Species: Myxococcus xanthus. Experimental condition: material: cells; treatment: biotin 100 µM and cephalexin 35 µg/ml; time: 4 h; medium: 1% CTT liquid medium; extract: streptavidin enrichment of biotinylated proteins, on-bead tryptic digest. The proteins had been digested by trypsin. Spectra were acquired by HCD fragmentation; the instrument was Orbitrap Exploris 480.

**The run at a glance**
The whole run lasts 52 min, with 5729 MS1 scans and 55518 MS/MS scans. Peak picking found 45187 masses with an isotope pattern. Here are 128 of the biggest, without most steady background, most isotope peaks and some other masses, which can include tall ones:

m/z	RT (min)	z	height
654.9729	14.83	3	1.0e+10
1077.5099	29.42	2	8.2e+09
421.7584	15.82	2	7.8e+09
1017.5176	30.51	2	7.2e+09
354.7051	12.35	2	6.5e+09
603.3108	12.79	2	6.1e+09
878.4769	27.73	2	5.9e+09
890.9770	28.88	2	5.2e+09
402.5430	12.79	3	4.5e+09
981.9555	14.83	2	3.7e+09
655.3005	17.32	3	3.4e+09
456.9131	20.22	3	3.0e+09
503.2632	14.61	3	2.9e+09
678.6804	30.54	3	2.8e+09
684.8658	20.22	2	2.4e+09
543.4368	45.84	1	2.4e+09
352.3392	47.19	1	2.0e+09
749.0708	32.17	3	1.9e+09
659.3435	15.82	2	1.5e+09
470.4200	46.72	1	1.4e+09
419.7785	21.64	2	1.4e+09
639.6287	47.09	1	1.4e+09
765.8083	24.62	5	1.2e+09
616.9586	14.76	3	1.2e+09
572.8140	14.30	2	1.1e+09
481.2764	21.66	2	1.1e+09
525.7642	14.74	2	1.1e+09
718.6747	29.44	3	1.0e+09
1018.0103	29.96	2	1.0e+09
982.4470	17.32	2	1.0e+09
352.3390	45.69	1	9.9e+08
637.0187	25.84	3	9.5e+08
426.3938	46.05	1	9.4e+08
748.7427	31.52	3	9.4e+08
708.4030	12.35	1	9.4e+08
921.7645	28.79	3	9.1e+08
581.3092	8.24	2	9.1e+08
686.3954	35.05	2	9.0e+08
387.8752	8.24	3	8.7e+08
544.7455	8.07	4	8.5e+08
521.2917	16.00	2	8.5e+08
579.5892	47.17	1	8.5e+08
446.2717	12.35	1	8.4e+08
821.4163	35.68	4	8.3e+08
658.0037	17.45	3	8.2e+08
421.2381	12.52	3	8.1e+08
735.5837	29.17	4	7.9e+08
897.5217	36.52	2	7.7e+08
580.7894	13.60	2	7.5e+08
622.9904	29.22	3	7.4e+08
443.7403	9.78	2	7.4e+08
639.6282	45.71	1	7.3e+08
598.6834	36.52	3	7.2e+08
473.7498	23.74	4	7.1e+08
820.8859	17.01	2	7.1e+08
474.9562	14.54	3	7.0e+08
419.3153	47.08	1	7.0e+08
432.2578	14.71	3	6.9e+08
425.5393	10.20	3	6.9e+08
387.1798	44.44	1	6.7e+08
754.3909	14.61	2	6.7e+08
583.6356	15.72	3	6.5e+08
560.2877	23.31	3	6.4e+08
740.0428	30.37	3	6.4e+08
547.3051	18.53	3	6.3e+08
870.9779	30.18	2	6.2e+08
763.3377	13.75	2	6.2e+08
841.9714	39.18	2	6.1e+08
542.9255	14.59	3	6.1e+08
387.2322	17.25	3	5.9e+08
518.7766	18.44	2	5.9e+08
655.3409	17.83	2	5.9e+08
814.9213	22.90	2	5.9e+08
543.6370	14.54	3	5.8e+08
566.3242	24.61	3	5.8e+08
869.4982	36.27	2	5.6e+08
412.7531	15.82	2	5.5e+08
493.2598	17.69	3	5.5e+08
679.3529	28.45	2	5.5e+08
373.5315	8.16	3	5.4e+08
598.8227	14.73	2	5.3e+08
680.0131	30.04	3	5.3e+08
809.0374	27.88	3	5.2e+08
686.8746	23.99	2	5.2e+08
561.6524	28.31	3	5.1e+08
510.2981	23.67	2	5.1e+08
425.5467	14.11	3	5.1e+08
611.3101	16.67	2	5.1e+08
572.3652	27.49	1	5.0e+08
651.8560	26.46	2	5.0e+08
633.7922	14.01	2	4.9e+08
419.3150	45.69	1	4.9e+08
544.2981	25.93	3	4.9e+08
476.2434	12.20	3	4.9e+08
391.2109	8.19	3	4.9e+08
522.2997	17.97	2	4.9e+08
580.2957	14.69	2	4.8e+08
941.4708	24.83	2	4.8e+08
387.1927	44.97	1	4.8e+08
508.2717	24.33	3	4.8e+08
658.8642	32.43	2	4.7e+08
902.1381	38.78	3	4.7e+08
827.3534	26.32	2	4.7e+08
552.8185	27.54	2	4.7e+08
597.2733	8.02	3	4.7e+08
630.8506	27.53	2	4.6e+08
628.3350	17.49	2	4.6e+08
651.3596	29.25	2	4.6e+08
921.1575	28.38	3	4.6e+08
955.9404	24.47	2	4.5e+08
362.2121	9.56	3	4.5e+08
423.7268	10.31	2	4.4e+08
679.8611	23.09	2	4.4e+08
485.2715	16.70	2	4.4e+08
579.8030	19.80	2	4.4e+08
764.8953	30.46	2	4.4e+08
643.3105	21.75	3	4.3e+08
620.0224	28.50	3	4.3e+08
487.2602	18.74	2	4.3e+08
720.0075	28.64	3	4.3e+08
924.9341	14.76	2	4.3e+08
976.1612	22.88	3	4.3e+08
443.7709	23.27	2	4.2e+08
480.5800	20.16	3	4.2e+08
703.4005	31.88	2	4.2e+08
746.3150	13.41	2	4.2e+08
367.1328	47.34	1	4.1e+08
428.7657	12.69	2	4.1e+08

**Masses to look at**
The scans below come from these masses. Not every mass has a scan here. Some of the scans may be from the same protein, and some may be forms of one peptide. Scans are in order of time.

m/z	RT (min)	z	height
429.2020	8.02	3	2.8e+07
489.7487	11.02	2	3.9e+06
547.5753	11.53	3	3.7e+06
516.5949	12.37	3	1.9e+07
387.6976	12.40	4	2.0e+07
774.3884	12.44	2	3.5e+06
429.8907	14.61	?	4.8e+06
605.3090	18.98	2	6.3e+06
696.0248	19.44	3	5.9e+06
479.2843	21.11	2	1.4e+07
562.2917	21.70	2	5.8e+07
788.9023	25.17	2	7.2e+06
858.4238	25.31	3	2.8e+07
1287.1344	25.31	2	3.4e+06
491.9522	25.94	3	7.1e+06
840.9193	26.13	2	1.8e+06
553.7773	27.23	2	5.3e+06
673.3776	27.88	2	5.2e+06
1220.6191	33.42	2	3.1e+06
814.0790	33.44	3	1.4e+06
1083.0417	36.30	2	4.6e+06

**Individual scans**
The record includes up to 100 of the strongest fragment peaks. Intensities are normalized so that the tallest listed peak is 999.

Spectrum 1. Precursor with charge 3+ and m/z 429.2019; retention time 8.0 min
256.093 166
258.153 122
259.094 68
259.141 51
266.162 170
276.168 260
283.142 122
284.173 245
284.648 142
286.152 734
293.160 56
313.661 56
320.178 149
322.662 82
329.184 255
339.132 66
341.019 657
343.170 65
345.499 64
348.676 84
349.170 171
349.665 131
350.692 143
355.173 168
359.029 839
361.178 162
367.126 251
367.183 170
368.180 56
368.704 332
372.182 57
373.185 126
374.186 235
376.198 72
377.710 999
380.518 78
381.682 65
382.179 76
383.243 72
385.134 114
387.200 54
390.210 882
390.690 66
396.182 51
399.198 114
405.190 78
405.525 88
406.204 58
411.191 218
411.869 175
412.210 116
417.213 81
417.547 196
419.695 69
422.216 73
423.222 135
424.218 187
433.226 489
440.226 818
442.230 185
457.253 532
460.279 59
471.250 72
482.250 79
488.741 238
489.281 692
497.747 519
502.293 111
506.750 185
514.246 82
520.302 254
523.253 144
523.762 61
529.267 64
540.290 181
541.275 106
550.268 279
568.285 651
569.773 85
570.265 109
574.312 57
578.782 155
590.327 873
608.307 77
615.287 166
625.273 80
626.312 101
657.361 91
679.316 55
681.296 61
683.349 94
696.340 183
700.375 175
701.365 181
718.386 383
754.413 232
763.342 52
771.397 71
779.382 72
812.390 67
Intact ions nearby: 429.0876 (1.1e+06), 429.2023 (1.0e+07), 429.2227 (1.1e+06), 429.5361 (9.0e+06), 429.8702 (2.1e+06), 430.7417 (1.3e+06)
Fragment annotation: 256.093 = b3-H2O, 266.162 = y2-H2O, 284.173 = y2, 329.184 = y5++, 367.183 = y9+++, 372.182 = int. PHH, 377.710 = y6++, 383.243 = y3, 385.134 = b4-H2O, 433.226 = y7-H2O++, 442.230 = y7++, 471.250 = int. PHHV, 497.747 = y8-H2O++, 502.293 = y4-H2O, 506.750 = y8++, 520.302 = y4, 550.268 = y9++, 569.773 = y10-H2O++, 570.265 = y10-NH3++, 578.782 = y10++, 608.307 = int. PHHVH, 657.361 = y5, 754.413 = y6
Putative peptide: EGSEEPHHVHK [99%]
From: NADH-quinone oxidoreductase subunit I (nuoI, Q1D8T0)
Probably mixed in: REPGQQTVNTR, charge 3, m/z 429.22; its peaks: 276.168 = y2, 286.152 = b2, 390.210 = y3, 440.226 = b4, 489.281 = y4, 568.285 = b5, 590.327 = y5, 718.386 = y6

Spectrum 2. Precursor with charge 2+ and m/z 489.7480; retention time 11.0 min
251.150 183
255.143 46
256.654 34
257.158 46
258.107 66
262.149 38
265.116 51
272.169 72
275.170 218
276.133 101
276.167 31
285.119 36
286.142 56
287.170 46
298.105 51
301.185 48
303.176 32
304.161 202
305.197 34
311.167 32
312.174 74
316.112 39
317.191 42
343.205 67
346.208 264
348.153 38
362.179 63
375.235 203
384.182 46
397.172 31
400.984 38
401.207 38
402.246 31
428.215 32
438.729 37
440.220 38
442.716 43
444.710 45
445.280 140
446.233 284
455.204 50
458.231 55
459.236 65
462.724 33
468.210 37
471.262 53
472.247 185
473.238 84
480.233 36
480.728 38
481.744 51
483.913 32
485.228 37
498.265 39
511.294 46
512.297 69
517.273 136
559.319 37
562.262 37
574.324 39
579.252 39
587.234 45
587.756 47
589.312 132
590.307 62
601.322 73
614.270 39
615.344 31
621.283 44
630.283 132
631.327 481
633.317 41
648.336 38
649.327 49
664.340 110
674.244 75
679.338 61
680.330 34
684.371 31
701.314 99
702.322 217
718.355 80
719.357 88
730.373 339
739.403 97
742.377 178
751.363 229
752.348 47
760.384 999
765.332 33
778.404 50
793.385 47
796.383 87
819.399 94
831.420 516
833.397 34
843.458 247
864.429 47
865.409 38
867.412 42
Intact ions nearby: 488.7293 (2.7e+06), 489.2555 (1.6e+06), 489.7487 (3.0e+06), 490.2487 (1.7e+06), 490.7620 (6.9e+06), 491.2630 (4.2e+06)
Fragment annotation: 257.158 = y3-H2O, 258.107 = int. AEG, 275.170 = y3, 286.142 = int. GEV, 298.105 = int. EGE-H2O, 316.112 = int. EGE, 346.208 = y4, 348.153 = b3, 445.280 = y5, 574.324 = y6, 742.377 = y8-H2O, 760.384 = y8, 831.420 = y9
Putative peptide: FAEGEVAGAK [99%]
From: Aminomethyltransferase (gcvT, Q1D7X4)

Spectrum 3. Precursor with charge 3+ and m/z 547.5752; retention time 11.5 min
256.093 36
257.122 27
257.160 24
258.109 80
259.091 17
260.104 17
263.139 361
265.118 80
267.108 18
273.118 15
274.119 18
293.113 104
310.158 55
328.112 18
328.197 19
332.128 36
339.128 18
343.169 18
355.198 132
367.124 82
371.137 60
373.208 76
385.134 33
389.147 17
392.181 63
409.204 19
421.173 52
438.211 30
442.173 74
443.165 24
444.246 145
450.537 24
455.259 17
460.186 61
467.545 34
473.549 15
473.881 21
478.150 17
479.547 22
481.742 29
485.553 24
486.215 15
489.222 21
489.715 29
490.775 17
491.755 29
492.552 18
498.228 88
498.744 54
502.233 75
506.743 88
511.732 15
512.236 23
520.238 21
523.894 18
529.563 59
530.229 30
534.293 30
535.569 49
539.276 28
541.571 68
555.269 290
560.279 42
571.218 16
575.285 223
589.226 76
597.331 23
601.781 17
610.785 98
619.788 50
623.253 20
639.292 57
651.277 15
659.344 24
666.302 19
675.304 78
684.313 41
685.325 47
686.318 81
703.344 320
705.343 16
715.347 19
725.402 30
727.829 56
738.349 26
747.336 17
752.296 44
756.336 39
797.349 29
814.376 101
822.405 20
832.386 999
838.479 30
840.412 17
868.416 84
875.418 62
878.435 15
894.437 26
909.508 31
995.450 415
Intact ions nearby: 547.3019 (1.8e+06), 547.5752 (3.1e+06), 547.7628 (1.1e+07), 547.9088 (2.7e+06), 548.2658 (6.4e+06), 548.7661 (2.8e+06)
Relative to scan 1, this peptide measures about 355.12 Da heavier. Shifted by that mass, divided by the ion's charge: that scan's y2 to 639.292 (y3 here), y3 to 738.349 (y4 here), y4 to 875.418 (y5 here), y5++ to 506.743 (y6++ here), y6++ to 555.269 (y7++ here).
Fragment annotation: 256.093 = b3-H2O, 385.134 = b4-H2O, 438.211 = y5++, 485.553 = y10+++, 498.228 = y6-NH3++, 502.233 = y2, 506.743 = y6++, 541.571 = parent-H2O+++, 555.269 = y7++, 610.785 = y8-H2O++, 619.788 = y8++, 639.292 = y3, 675.304 = y9-H2O++, 684.313 = y9++, 727.829 = y10++, 738.349 = y4, 747.336 = b11++, 756.336 = y11++, 875.418 = y5, 995.450 = y6-NH3
Putative peptide: EGSEEPHHVHK[Biotin]E [90%]
From: NADH-quinone oxidoreductase subunit I (nuoI, Q1D8T0)

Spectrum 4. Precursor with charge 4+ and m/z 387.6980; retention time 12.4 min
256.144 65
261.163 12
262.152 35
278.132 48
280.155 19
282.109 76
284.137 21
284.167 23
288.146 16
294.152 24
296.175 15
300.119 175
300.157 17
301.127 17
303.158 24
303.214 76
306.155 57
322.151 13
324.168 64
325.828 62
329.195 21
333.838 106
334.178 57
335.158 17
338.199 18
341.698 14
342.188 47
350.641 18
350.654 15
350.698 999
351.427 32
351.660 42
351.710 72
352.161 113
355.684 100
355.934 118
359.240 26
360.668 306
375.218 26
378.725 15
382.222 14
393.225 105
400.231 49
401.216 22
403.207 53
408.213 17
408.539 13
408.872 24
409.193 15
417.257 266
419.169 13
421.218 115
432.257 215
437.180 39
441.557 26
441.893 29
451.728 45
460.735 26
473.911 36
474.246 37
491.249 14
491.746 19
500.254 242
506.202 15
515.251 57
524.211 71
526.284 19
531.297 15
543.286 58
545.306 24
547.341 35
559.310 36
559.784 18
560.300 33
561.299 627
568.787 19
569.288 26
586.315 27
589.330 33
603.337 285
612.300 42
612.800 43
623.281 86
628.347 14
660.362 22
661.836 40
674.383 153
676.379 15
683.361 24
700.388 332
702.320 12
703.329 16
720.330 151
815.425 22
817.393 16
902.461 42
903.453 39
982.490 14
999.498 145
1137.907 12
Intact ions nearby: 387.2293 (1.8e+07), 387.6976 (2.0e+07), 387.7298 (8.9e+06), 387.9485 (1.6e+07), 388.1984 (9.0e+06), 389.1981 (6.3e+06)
Fragment annotation: 256.144 = int. PW-CO, 282.109 = int. PSD-H2O, 284.137 = int. PW, 300.119 = int. PSD, 303.214 = y2, 306.155 = int. VSH-H2O, 322.151 = int. SHP, 324.168 = int. VSH, 333.838 = y8+++, 342.188 = y5-NH3++, 350.698 = y5++, 355.684 = y12++++, 355.934 = y12++++ 13C, 400.231 = y3-NH3, 408.213 = y6++, 408.539 = y10+++, 417.257 = y3, 421.218 = int. PVSH, 437.180 = int. HPSD, 441.557 = y11+++, 441.893 = y11+++ 13C, 451.728 = y7++, 473.911 = y12+++, 474.246 = y12+++ 13C, 491.249 = y8-H2O++, 491.746 = y8-NH3++, 500.254 = y8++, 559.784 = y9-H2O++, 568.787 = y9++, 569.288 = y9++ 13C, 586.315 = y4-NH3, 603.337 = y4, 612.300 = y10++, 612.800 = y10++ 13C, 623.281 = b12++, 661.836 = y11++, 683.361 = y5-NH3, 700.388 = y5, 815.425 = y6, 902.461 = y7, 982.490 = y8-NH3, 999.498 = y8
Putative peptide: GAPVSHPSDPWNKR [99%]
From: NADH-quinone oxidoreductase subunit I (nuoI, Q1D8T0)

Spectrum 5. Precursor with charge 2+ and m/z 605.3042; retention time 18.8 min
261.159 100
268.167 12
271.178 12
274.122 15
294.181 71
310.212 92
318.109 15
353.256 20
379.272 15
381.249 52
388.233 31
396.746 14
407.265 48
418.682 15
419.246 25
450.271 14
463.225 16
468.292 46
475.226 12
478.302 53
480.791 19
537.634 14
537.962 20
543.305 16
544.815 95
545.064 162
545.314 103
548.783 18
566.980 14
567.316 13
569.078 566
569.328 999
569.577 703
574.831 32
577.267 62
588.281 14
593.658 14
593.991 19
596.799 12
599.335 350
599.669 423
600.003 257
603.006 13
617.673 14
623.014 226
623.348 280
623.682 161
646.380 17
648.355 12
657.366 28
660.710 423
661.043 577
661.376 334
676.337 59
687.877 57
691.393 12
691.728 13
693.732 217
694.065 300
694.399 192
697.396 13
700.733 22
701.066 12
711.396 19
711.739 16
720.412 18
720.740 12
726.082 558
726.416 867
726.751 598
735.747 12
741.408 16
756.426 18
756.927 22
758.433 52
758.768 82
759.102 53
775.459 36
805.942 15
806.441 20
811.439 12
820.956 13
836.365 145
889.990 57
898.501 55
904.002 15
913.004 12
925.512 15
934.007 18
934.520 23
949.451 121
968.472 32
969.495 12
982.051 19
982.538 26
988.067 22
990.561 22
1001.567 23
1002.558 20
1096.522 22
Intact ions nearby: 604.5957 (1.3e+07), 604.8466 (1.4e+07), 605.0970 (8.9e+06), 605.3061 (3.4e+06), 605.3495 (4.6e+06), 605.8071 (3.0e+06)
Fragment annotation: 261.159 = b2, 418.682 = y7++, 463.225 = y4, 475.226 = y8++, 577.267 = y5, 676.337 = y6, 836.365 = y7, 949.451 = y8, 1096.522 = y9
Putative peptide: IFIC[Carbamidomethyl]VNSSNR [90%]
From: Aminomethyltransferase (gcvT, Q1D7X4)

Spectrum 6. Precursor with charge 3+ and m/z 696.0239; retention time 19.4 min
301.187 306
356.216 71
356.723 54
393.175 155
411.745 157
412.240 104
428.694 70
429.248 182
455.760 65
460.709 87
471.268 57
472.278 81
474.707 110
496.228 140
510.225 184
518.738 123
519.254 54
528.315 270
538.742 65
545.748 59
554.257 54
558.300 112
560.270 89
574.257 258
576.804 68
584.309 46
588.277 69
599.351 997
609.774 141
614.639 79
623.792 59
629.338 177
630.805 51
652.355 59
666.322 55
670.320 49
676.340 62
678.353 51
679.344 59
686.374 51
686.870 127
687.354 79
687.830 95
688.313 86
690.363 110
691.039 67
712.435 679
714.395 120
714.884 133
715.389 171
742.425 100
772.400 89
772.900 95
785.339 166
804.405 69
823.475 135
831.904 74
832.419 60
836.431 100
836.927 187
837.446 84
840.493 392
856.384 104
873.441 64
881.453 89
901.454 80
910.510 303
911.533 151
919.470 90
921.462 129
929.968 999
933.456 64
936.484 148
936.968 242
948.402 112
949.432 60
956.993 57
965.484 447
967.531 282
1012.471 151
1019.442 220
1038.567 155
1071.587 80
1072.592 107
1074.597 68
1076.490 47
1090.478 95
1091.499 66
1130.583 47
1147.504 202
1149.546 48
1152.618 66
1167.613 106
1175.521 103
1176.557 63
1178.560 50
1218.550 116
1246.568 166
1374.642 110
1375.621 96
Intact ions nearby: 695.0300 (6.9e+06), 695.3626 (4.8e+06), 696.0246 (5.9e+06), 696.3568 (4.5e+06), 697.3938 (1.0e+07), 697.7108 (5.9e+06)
Fragment annotation: 301.187 = y3, 356.723 = y7++, 412.240 = y8-NH3++, 429.248 = y4, 528.315 = y5, 588.277 = b11++, 599.351 = y6, 623.792 = b12++, 670.320 = int. PVDRSD, 678.353 = b7-NH3, 687.830 = b13++, 712.435 = y7, 823.475 = y8-NH3, 831.904 = y15++, 840.493 = y8, 881.453 = y16++, 911.533 = y9, 921.462 = y17-NH3++, 929.968 = y17++, 965.484 = y18++, 1012.471 = b10, 1074.597 = y10, 1175.521 = b11, 1246.568 = b12, 1374.642 = b13
Putative peptide: GVAPVDRSDDYAQIAVQGPK [99%]
From: Aminomethyltransferase (gcvT, Q1D7X4)

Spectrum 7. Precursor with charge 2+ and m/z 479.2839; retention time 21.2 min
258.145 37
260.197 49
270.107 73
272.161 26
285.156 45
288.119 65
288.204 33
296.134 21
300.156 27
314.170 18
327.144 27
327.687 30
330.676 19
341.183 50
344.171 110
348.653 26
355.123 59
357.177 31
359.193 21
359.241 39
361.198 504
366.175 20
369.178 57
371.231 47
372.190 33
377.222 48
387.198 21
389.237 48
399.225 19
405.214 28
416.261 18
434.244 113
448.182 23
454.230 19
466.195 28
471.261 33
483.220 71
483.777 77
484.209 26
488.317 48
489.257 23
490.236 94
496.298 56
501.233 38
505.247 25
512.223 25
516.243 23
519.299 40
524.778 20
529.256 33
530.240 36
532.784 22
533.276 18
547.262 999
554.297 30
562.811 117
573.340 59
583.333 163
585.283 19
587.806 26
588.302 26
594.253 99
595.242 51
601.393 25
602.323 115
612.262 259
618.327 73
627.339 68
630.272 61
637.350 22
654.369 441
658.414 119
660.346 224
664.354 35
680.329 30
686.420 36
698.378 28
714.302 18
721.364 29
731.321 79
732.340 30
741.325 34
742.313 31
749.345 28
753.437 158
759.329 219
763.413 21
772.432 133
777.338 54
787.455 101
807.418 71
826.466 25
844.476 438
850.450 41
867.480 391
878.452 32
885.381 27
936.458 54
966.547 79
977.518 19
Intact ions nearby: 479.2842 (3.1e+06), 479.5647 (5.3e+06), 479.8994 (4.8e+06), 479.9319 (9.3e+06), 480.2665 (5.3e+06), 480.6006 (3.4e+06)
Fragment annotation: 260.197 = y2, 272.161 = a3, 300.156 = b3, 357.177 = b4, 371.231 = y3-H2O, 389.237 = y3, 601.393 = y5, 658.414 = y6, 698.378 = b7, 787.455 = y7, 826.466 = y8-H2O, 844.476 = y8
Putative peptide: IGEGLVELK [90%]
From: NADH-quinone oxidoreductase subunit I (nuoI, Q1D8T0)
Probably mixed in: ALESAVNVASHALR, charge 3, m/z 479.93; its peaks: 288.204 = y2, 314.170 = b3, 359.241 = y3, 496.298 = y4, 583.333 = y5, 654.369 = y6, 753.437 = y7, 867.480 = y8, 966.547 = y9

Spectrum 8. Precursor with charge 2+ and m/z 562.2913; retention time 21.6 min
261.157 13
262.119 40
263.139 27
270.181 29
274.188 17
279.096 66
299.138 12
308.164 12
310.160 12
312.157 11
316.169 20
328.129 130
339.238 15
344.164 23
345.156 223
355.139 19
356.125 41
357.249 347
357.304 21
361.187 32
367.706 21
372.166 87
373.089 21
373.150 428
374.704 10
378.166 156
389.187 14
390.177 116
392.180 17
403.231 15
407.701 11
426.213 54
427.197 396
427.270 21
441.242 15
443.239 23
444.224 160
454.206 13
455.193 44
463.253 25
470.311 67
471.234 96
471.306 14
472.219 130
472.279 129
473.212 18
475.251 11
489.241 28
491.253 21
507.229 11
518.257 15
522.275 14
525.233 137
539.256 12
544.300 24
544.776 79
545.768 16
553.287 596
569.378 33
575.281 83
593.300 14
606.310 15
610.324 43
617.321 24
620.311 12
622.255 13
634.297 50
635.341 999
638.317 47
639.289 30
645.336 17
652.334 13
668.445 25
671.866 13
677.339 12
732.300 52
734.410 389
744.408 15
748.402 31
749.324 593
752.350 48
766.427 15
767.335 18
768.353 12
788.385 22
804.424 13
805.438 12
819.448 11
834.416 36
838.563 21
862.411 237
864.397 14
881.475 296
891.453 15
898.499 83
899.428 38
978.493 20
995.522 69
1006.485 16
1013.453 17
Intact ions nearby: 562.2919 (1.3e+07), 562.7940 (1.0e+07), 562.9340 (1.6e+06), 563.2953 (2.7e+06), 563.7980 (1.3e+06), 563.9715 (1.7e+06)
Fragment annotation: 262.119 = int. NF, 263.139 = int. VY, 279.096 = int. YD, 339.238 = y3-H2O, 357.249 = y3, 361.187 = int. NFV, 367.706 = y6++, 372.166 = b3-H2O, 373.150 = b3-NH3, 378.166 = int. VYD, 390.177 = b3, 392.180 = int. YDI, 441.242 = y7++, 471.234 = b4-H2O, 472.219 = b4-NH3, 472.279 = y4, 489.241 = b4, 491.253 = int. VYDI, 525.233 = int. FVYD, 553.287 = parent-H2O++, 617.321 = y5-H2O, 634.297 = b5-H2O, 635.341 = y5, 734.410 = y6, 749.324 = b6-H2O, 767.335 = b6, 862.411 = b7-H2O, 881.475 = y7, 978.493 = y8-NH3, 995.522 = y8
Putative peptide: QNFVYDIPK [99%]
From: NADH-quinone oxidoreductase subunit I (nuoI, Q1D8T0)
Probably mixed in: IGHPSEMFNVGDEVR, charge 3, m/z 562.93; its peaks: 274.188 = y2, 403.231 = y3, 518.257 = y4, 575.281 = y5, 788.385 = y7, 1013.453 = b9

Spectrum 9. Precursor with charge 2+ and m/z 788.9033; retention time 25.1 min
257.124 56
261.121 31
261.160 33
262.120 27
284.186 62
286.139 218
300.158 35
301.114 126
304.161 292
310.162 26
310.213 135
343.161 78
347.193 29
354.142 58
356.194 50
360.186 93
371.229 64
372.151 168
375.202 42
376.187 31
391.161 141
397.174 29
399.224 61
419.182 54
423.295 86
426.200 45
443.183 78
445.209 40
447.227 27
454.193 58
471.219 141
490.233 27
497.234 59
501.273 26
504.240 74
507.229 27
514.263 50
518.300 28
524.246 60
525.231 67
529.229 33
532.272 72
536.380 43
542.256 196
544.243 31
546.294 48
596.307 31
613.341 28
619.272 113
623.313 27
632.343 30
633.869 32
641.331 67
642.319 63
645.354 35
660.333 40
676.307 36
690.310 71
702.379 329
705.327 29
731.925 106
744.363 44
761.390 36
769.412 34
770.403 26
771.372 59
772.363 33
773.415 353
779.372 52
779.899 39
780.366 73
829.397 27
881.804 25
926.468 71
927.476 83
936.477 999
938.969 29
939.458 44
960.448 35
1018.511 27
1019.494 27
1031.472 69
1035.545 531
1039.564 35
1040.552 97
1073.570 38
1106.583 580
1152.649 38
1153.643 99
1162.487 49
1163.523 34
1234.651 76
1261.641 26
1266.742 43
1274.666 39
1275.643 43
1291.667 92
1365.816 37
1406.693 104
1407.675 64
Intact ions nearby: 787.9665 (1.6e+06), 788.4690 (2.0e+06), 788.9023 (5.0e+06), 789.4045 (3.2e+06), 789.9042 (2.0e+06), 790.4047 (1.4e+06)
Fragment annotation: 257.124 = int. GQA, 286.139 = b3, 301.114 = int. DGQ, 304.161 = y2, 343.161 = b4, 356.194 = int. GQAV, 372.151 = int. ADGQ, 399.224 = int. GLLD, 454.193 = b5-NH3, 471.219 = b5, 514.263 = y4-H2O, 524.246 = b6-H2O, 525.231 = b6-NH3, 532.272 = y4, 542.256 = b6, 623.313 = b7-H2O, 641.331 = b7, 645.354 = y5, 702.379 = y6, 773.415 = y7, 779.899 = parent-H2O++, 936.477 = y8, 1018.511 = y9-NH3, 1035.545 = y9, 1106.583 = y10, 1234.651 = y11, 1291.667 = y12, 1406.693 = y13
Putative peptide: VADGQAVYAGLLDER [99%]
From: Aminomethyltransferase (gcvT, Q1D7X4)

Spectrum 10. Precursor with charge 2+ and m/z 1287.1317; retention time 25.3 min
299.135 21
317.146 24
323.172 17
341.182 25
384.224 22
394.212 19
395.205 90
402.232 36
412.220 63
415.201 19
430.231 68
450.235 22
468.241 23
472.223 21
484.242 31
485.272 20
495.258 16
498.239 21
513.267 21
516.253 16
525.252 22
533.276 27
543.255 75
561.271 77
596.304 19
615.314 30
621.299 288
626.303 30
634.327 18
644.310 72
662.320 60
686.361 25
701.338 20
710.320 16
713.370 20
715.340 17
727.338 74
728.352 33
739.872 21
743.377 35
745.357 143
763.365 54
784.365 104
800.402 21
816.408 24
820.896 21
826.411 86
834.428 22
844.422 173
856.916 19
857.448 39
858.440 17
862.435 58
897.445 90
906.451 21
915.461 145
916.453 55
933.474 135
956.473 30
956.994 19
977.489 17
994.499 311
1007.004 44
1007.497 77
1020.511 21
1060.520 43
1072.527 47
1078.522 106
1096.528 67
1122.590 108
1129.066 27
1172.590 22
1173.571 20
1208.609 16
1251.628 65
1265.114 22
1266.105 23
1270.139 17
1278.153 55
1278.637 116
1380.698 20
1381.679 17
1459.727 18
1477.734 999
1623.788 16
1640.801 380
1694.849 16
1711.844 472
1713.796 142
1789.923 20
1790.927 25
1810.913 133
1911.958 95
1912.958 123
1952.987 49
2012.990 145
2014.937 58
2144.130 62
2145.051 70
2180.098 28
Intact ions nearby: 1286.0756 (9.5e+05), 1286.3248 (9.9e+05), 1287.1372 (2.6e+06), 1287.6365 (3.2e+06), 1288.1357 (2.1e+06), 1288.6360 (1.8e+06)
Fragment annotation: 299.135 = b4-H2O, 317.146 = b4, 395.205 = y3, 402.232 = a5, 412.220 = b5-H2O, 430.231 = b5, 484.242 = int. PEEK, 533.276 = a6, 543.255 = b6-H2O, 561.271 = b6, 621.299 = y5, 634.327 = a7, 644.310 = b7-H2O, 662.320 = b7, 745.357 = b8-H2O, 763.365 = b8, 784.365 = y6, 820.896 = y13++, 844.422 = b9-H2O, 862.435 = b9, 897.445 = y7, 915.461 = b10-H2O, 933.474 = b10, 956.473 = y16++, 977.489 = y8-NH3, 994.499 = y8, 1007.004 = y17++, 1072.527 = y18++, 1078.522 = b11-H2O, 1096.528 = b11, 1122.590 = y9, 1129.066 = y19++, 1172.590 = y20++, 1251.628 = y10, 1278.637 = parent-NH3++, 1380.698 = y11, 1459.727 = y12-H2O, 1477.734 = y12, 1623.788 = y13-NH3, 1640.801 = y13, 1711.844 = y14, 1789.923 = b17, 1790.927 = b17 13C, 1810.913 = y15, 1911.958 = y16, 1912.958 = y16 13C, 1952.987 = b18, 2012.990 = y17
Putative peptide: TGASLMTTVAYPEEKPIYPEGYR [99%]
From: NADH-quinone oxidoreductase subunit I (nuoI, Q1D8T0)

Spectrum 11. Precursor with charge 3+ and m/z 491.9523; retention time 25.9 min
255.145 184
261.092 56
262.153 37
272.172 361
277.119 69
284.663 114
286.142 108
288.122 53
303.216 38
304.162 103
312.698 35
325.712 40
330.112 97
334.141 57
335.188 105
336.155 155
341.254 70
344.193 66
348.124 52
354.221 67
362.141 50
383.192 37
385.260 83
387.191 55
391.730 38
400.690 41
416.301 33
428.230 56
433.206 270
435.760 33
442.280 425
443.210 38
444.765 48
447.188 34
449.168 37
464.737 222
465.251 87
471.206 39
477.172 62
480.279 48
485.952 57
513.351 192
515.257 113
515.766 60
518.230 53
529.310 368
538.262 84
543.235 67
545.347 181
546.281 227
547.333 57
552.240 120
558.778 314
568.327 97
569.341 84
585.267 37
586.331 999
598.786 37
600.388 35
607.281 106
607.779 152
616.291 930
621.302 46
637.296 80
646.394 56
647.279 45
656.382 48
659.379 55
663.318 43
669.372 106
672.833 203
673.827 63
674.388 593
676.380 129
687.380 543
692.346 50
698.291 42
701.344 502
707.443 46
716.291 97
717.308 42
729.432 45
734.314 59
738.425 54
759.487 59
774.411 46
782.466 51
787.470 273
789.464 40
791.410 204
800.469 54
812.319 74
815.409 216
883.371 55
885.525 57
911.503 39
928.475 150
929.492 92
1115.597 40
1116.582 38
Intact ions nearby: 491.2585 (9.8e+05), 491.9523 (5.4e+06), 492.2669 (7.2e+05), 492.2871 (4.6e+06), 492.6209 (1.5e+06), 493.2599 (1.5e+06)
Fragment annotation: 255.145 = y2-NH3, 272.172 = y2, 277.119 = int. FE, 284.663 = y6-H2O++, 334.141 = int. GFE, 335.188 = y7-H2O++, 341.254 = b3, 344.193 = y7++, 385.260 = y3, 391.730 = y8-H2O++, 433.206 = int. VGFE, 435.760 = b8-H2O++, 442.280 = y4, 444.765 = b8++, 465.251 = y9++, 485.952 = parent-H2O+++, 529.310 = y5, 545.347 = b5, 558.778 = y11-NH3++, 568.327 = y6-H2O, 586.331 = y6, 646.394 = a6, 656.382 = b6-H2O, 669.372 = y7-H2O, 674.388 = b6, 687.380 = y7, 782.466 = y8-H2O, 787.470 = b7, 800.469 = y8, 911.503 = y9-H2O, 929.492 = y9, 1115.597 = y11-H2O, 1116.582 = y11-NH3
Putative peptide: KLVGFELTGSGIPR [99%]
From: Aminomethyltransferase (gcvT, Q1D7X4)

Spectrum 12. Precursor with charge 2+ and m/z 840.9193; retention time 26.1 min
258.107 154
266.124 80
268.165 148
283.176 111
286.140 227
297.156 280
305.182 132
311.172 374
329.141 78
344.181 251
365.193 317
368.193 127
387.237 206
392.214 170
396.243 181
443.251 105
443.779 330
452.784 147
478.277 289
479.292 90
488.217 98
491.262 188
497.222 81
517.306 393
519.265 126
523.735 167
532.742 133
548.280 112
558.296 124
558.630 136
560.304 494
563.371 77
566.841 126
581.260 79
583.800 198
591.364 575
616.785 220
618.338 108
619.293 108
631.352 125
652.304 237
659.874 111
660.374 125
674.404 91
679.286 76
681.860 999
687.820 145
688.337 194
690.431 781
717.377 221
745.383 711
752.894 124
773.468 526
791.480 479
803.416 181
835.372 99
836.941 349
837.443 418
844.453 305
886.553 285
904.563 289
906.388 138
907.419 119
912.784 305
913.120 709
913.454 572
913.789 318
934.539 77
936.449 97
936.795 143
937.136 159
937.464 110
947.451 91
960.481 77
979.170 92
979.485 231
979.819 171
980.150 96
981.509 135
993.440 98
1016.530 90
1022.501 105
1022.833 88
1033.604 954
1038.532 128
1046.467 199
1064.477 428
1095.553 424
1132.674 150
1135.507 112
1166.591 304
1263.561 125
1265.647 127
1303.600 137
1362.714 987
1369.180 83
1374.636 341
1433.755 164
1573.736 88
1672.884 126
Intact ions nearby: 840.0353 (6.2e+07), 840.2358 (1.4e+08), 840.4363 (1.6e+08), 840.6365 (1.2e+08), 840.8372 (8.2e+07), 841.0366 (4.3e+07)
Fragment annotation: nothing assigned
Putative peptide: not identified

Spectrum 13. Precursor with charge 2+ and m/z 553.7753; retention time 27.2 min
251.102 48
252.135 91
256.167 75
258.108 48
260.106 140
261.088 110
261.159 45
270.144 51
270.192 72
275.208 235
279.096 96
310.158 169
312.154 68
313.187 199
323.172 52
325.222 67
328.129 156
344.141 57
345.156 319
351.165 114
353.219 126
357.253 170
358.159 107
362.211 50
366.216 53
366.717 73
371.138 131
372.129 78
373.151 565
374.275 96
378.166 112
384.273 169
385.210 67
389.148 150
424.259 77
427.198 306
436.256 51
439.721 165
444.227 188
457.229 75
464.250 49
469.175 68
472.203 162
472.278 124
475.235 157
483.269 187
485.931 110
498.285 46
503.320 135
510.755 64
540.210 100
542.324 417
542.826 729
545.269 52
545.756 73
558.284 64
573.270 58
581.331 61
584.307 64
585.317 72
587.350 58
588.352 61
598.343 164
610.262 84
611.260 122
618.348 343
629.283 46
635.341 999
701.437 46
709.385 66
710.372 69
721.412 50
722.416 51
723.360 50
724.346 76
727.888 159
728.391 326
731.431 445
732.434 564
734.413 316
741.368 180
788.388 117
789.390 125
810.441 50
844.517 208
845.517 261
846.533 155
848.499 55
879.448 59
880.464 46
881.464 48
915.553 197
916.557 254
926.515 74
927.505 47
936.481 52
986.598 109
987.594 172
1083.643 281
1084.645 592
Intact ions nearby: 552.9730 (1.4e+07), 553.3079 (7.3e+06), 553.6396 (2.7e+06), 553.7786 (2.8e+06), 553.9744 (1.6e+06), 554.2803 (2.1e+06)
Compared with scan 8, the neutral mass is about 17.03 Da lighter. The peaks in common include scan 8's y3, y4, y5, y6 and y7. Shifted by that mass: that scan's b3 to 373.151.
Fragment annotation: 345.156 = a3, 357.253 = y3, 373.151 = b3, 472.278 = y4, 545.269 = parent-NH3++, 635.341 = y5, 734.413 = y6, 881.464 = y7
Putative peptide: [Gln->pyro-Glu]-QNFVYDIPK [90%]
From: NADH-quinone oxidoreductase subunit I (nuoI, Q1D8T0)

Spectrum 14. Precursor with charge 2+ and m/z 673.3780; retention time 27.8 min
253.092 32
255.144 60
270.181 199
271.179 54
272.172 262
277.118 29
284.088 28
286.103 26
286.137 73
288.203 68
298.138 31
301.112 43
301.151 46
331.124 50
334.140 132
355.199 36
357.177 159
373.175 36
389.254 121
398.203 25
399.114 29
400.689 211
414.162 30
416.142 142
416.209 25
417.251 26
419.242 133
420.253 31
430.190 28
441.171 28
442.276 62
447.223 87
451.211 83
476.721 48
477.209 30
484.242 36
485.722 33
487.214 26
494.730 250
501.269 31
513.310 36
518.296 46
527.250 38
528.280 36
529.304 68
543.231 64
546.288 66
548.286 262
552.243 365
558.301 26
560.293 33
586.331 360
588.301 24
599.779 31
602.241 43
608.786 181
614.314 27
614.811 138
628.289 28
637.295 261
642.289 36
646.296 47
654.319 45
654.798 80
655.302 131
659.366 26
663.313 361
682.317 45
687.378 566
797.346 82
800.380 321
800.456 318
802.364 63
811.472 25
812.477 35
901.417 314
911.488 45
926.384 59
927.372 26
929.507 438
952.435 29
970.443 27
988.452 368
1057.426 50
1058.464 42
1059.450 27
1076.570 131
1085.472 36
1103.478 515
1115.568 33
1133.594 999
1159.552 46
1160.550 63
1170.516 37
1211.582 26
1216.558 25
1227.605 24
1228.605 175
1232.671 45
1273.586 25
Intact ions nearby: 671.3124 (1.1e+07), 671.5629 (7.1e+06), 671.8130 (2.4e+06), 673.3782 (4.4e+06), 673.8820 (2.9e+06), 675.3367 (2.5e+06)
Compared with scan 11, this peptide measures about 128.09 Da lighter. Shared peaks include scan 11's y2, y4, y5, y6, y7, y8 and y9. Moved by the same mass: that scan's b5 to 417.251 (b4 here), b6 to 546.288 (b5 here), b7 to 659.366 (b6 here).
Fragment annotation: 255.144 = y2-NH3, 270.181 = b3, 272.172 = y2, 334.140 = int. GFE, 355.199 = int. SGIP, 389.254 = a4, 417.251 = b4, 442.276 = y4, 447.223 = int. GFEL, 518.296 = a5, 528.280 = b5-H2O, 529.304 = y5, 546.288 = b5, 558.301 = y11-H2O++, 586.331 = y6, 659.366 = b6, 687.378 = y7, 800.456 = y8, 911.488 = y9-H2O, 929.507 = y9, 1076.570 = y10, 1115.568 = y11-H2O, 1133.594 = y11, 1232.671 = y12
Putative peptide: LVGFELTGSGIPR [99%]
From: Aminomethyltransferase (gcvT, Q1D7X4)

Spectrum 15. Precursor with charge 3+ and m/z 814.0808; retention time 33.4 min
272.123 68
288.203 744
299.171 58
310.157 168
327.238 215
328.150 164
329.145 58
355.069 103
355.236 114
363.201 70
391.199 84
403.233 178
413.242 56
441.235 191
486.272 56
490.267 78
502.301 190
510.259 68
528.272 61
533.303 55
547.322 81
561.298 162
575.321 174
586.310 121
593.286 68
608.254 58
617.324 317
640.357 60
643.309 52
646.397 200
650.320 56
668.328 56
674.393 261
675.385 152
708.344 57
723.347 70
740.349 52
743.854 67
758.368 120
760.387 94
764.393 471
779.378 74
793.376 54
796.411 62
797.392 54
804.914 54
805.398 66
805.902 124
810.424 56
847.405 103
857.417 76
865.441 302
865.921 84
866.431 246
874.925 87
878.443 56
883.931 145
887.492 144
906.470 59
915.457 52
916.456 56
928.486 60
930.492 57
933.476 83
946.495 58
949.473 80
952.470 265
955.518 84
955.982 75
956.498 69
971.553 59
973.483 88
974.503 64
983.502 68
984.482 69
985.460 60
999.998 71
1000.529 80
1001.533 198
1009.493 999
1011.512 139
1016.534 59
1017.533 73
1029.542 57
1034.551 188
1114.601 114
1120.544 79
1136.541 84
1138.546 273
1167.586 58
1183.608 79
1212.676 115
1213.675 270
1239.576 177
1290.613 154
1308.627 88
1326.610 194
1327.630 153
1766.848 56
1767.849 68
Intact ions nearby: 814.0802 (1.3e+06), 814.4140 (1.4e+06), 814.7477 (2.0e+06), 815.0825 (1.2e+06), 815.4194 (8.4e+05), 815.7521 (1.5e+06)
Fragment annotation: 288.203 = y2, 327.238 = a4, 328.150 = int. PTE, 355.236 = b4, 391.199 = int. GIGY, 403.233 = y3, 441.235 = int. PTEL, 502.301 = y4, 547.322 = a6, 575.321 = b6, 617.324 = y5, 646.397 = a7, 674.393 = b7, 764.393 = y6, 865.441 = y7, 874.925 = y16-H2O++, 883.931 = y16++, 933.476 = y17++, 952.470 = y8, 983.502 = b10-H2O, 1001.533 = b10, 1009.493 = y9, 1114.601 = b11, 1120.544 = y10-H2O, 1138.546 = y10, 1239.576 = y11, 1308.627 = y12-H2O, 1326.610 = y12, 1766.848 = y16, 1767.849 = y16 13C
Putative peptide: AIGIGYVPTELSTEGSTFDVDIR [99%]
From: Aminomethyltransferase (gcvT, Q1D7X4)

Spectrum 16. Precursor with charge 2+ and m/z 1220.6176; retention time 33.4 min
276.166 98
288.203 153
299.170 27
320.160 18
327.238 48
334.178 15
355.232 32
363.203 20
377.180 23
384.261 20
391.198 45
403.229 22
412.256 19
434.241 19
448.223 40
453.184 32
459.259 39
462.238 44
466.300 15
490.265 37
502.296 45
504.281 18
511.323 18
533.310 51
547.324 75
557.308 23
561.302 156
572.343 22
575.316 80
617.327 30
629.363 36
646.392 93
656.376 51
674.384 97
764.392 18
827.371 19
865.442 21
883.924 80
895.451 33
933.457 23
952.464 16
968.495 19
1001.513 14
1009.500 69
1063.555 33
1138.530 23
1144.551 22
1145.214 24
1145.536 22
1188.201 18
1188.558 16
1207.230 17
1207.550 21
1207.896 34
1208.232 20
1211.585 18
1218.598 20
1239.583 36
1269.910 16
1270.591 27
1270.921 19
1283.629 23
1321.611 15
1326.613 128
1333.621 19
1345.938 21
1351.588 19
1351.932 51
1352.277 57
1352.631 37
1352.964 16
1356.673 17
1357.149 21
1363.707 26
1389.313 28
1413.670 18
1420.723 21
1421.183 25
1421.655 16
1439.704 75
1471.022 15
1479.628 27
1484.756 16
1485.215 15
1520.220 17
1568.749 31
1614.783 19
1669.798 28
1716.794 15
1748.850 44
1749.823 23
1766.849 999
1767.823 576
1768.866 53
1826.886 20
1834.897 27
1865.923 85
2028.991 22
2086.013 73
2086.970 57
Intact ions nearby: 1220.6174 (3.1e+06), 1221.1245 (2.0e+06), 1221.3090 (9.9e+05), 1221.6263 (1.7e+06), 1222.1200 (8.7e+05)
Same neutral mass as scan 15, at another charge and at about the same time. The peaks in common include that scan's y8, y9, y10, y11, y12, y16, y16++ and y17++.
Fragment annotation: 288.203 = y2, 320.160 = int. GYV, 327.238 = a4, 334.178 = int. IGY, 355.232 = b4, 384.261 = a5, 391.198 = int. GIGY, 403.229 = y3, 412.256 = b5, 502.296 = y4, 547.324 = a6, 557.308 = b6-H2O, 575.316 = b6, 617.327 = y5, 646.392 = a7, 656.376 = b7-H2O, 674.384 = b7, 764.392 = y6, 865.442 = y7, 883.924 = y16++, 933.457 = y17++, 952.464 = y8, 1001.513 = b10, 1009.500 = y9, 1138.530 = y10, 1239.583 = y11, 1326.613 = y12, 1439.704 = y13, 1568.749 = y14, 1669.798 = y15, 1748.850 = y16-H2O, 1749.823 = y16-NH3, 1766.849 = y16, 1865.923 = y17, 2028.991 = y18, 2086.013 = y19
Putative peptide: AIGIGYVPTELSTEGSTFDVDIR [99%]
From: Aminomethyltransferase (gcvT, Q1D7X4)

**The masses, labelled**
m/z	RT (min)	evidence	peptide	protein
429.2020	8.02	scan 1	EGSEEPHHVHK	nuoI
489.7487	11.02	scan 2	FAEGEVAGAK	gcvT
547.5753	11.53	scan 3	EGSEEPHHVHK[Biotin]E	nuoI
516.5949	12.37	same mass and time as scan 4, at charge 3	GAPVSHPSDPWNKR	nuoI
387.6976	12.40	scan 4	GAPVSHPSDPWNKR	nuoI
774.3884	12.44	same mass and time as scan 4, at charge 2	GAPVSHPSDPWNKR	nuoI
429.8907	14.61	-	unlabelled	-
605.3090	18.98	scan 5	IFIC[Carbamidomethyl]VNSSNR	gcvT
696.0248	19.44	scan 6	GVAPVDRSDDYAQIAVQGPK	gcvT
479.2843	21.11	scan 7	IGEGLVELK	nuoI
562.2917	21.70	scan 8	QNFVYDIPK	nuoI
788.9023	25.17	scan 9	VADGQAVYAGLLDER	gcvT
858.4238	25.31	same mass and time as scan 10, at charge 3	TGASLMTTVAYPEEKPIYPEGYR	nuoI
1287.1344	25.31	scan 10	TGASLMTTVAYPEEKPIYPEGYR	nuoI
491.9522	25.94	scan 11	KLVGFELTGSGIPR	gcvT
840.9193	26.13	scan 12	unlabelled	-
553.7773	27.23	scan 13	[Gln->pyro-Glu]-QNFVYDIPK	nuoI
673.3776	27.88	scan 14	LVGFELTGSGIPR	gcvT
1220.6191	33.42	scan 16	AIGIGYVPTELSTEGSTFDVDIR	gcvT
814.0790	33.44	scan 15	AIGIGYVPTELSTEGSTFDVDIR	gcvT
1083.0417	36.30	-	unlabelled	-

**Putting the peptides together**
- Scans 1, 3, 4, 7, 8, 10 and 13: 6 peptides of NADH-quinone oxidoreductase subunit I (nuoI, Q1D8T0). These scans cover residues 51-73, 166-174, 178-203 and 208-216 of its 254 residues.
- Scans 2, 5, 6, 9, 11, 14, 15 and 16: 7 peptides of Aminomethyltransferase (gcvT, Q1D7X4). These scans cover residues 79-93, 110-119, 132-151, 172-181, 283-296 and 323-345 of its 362 residues.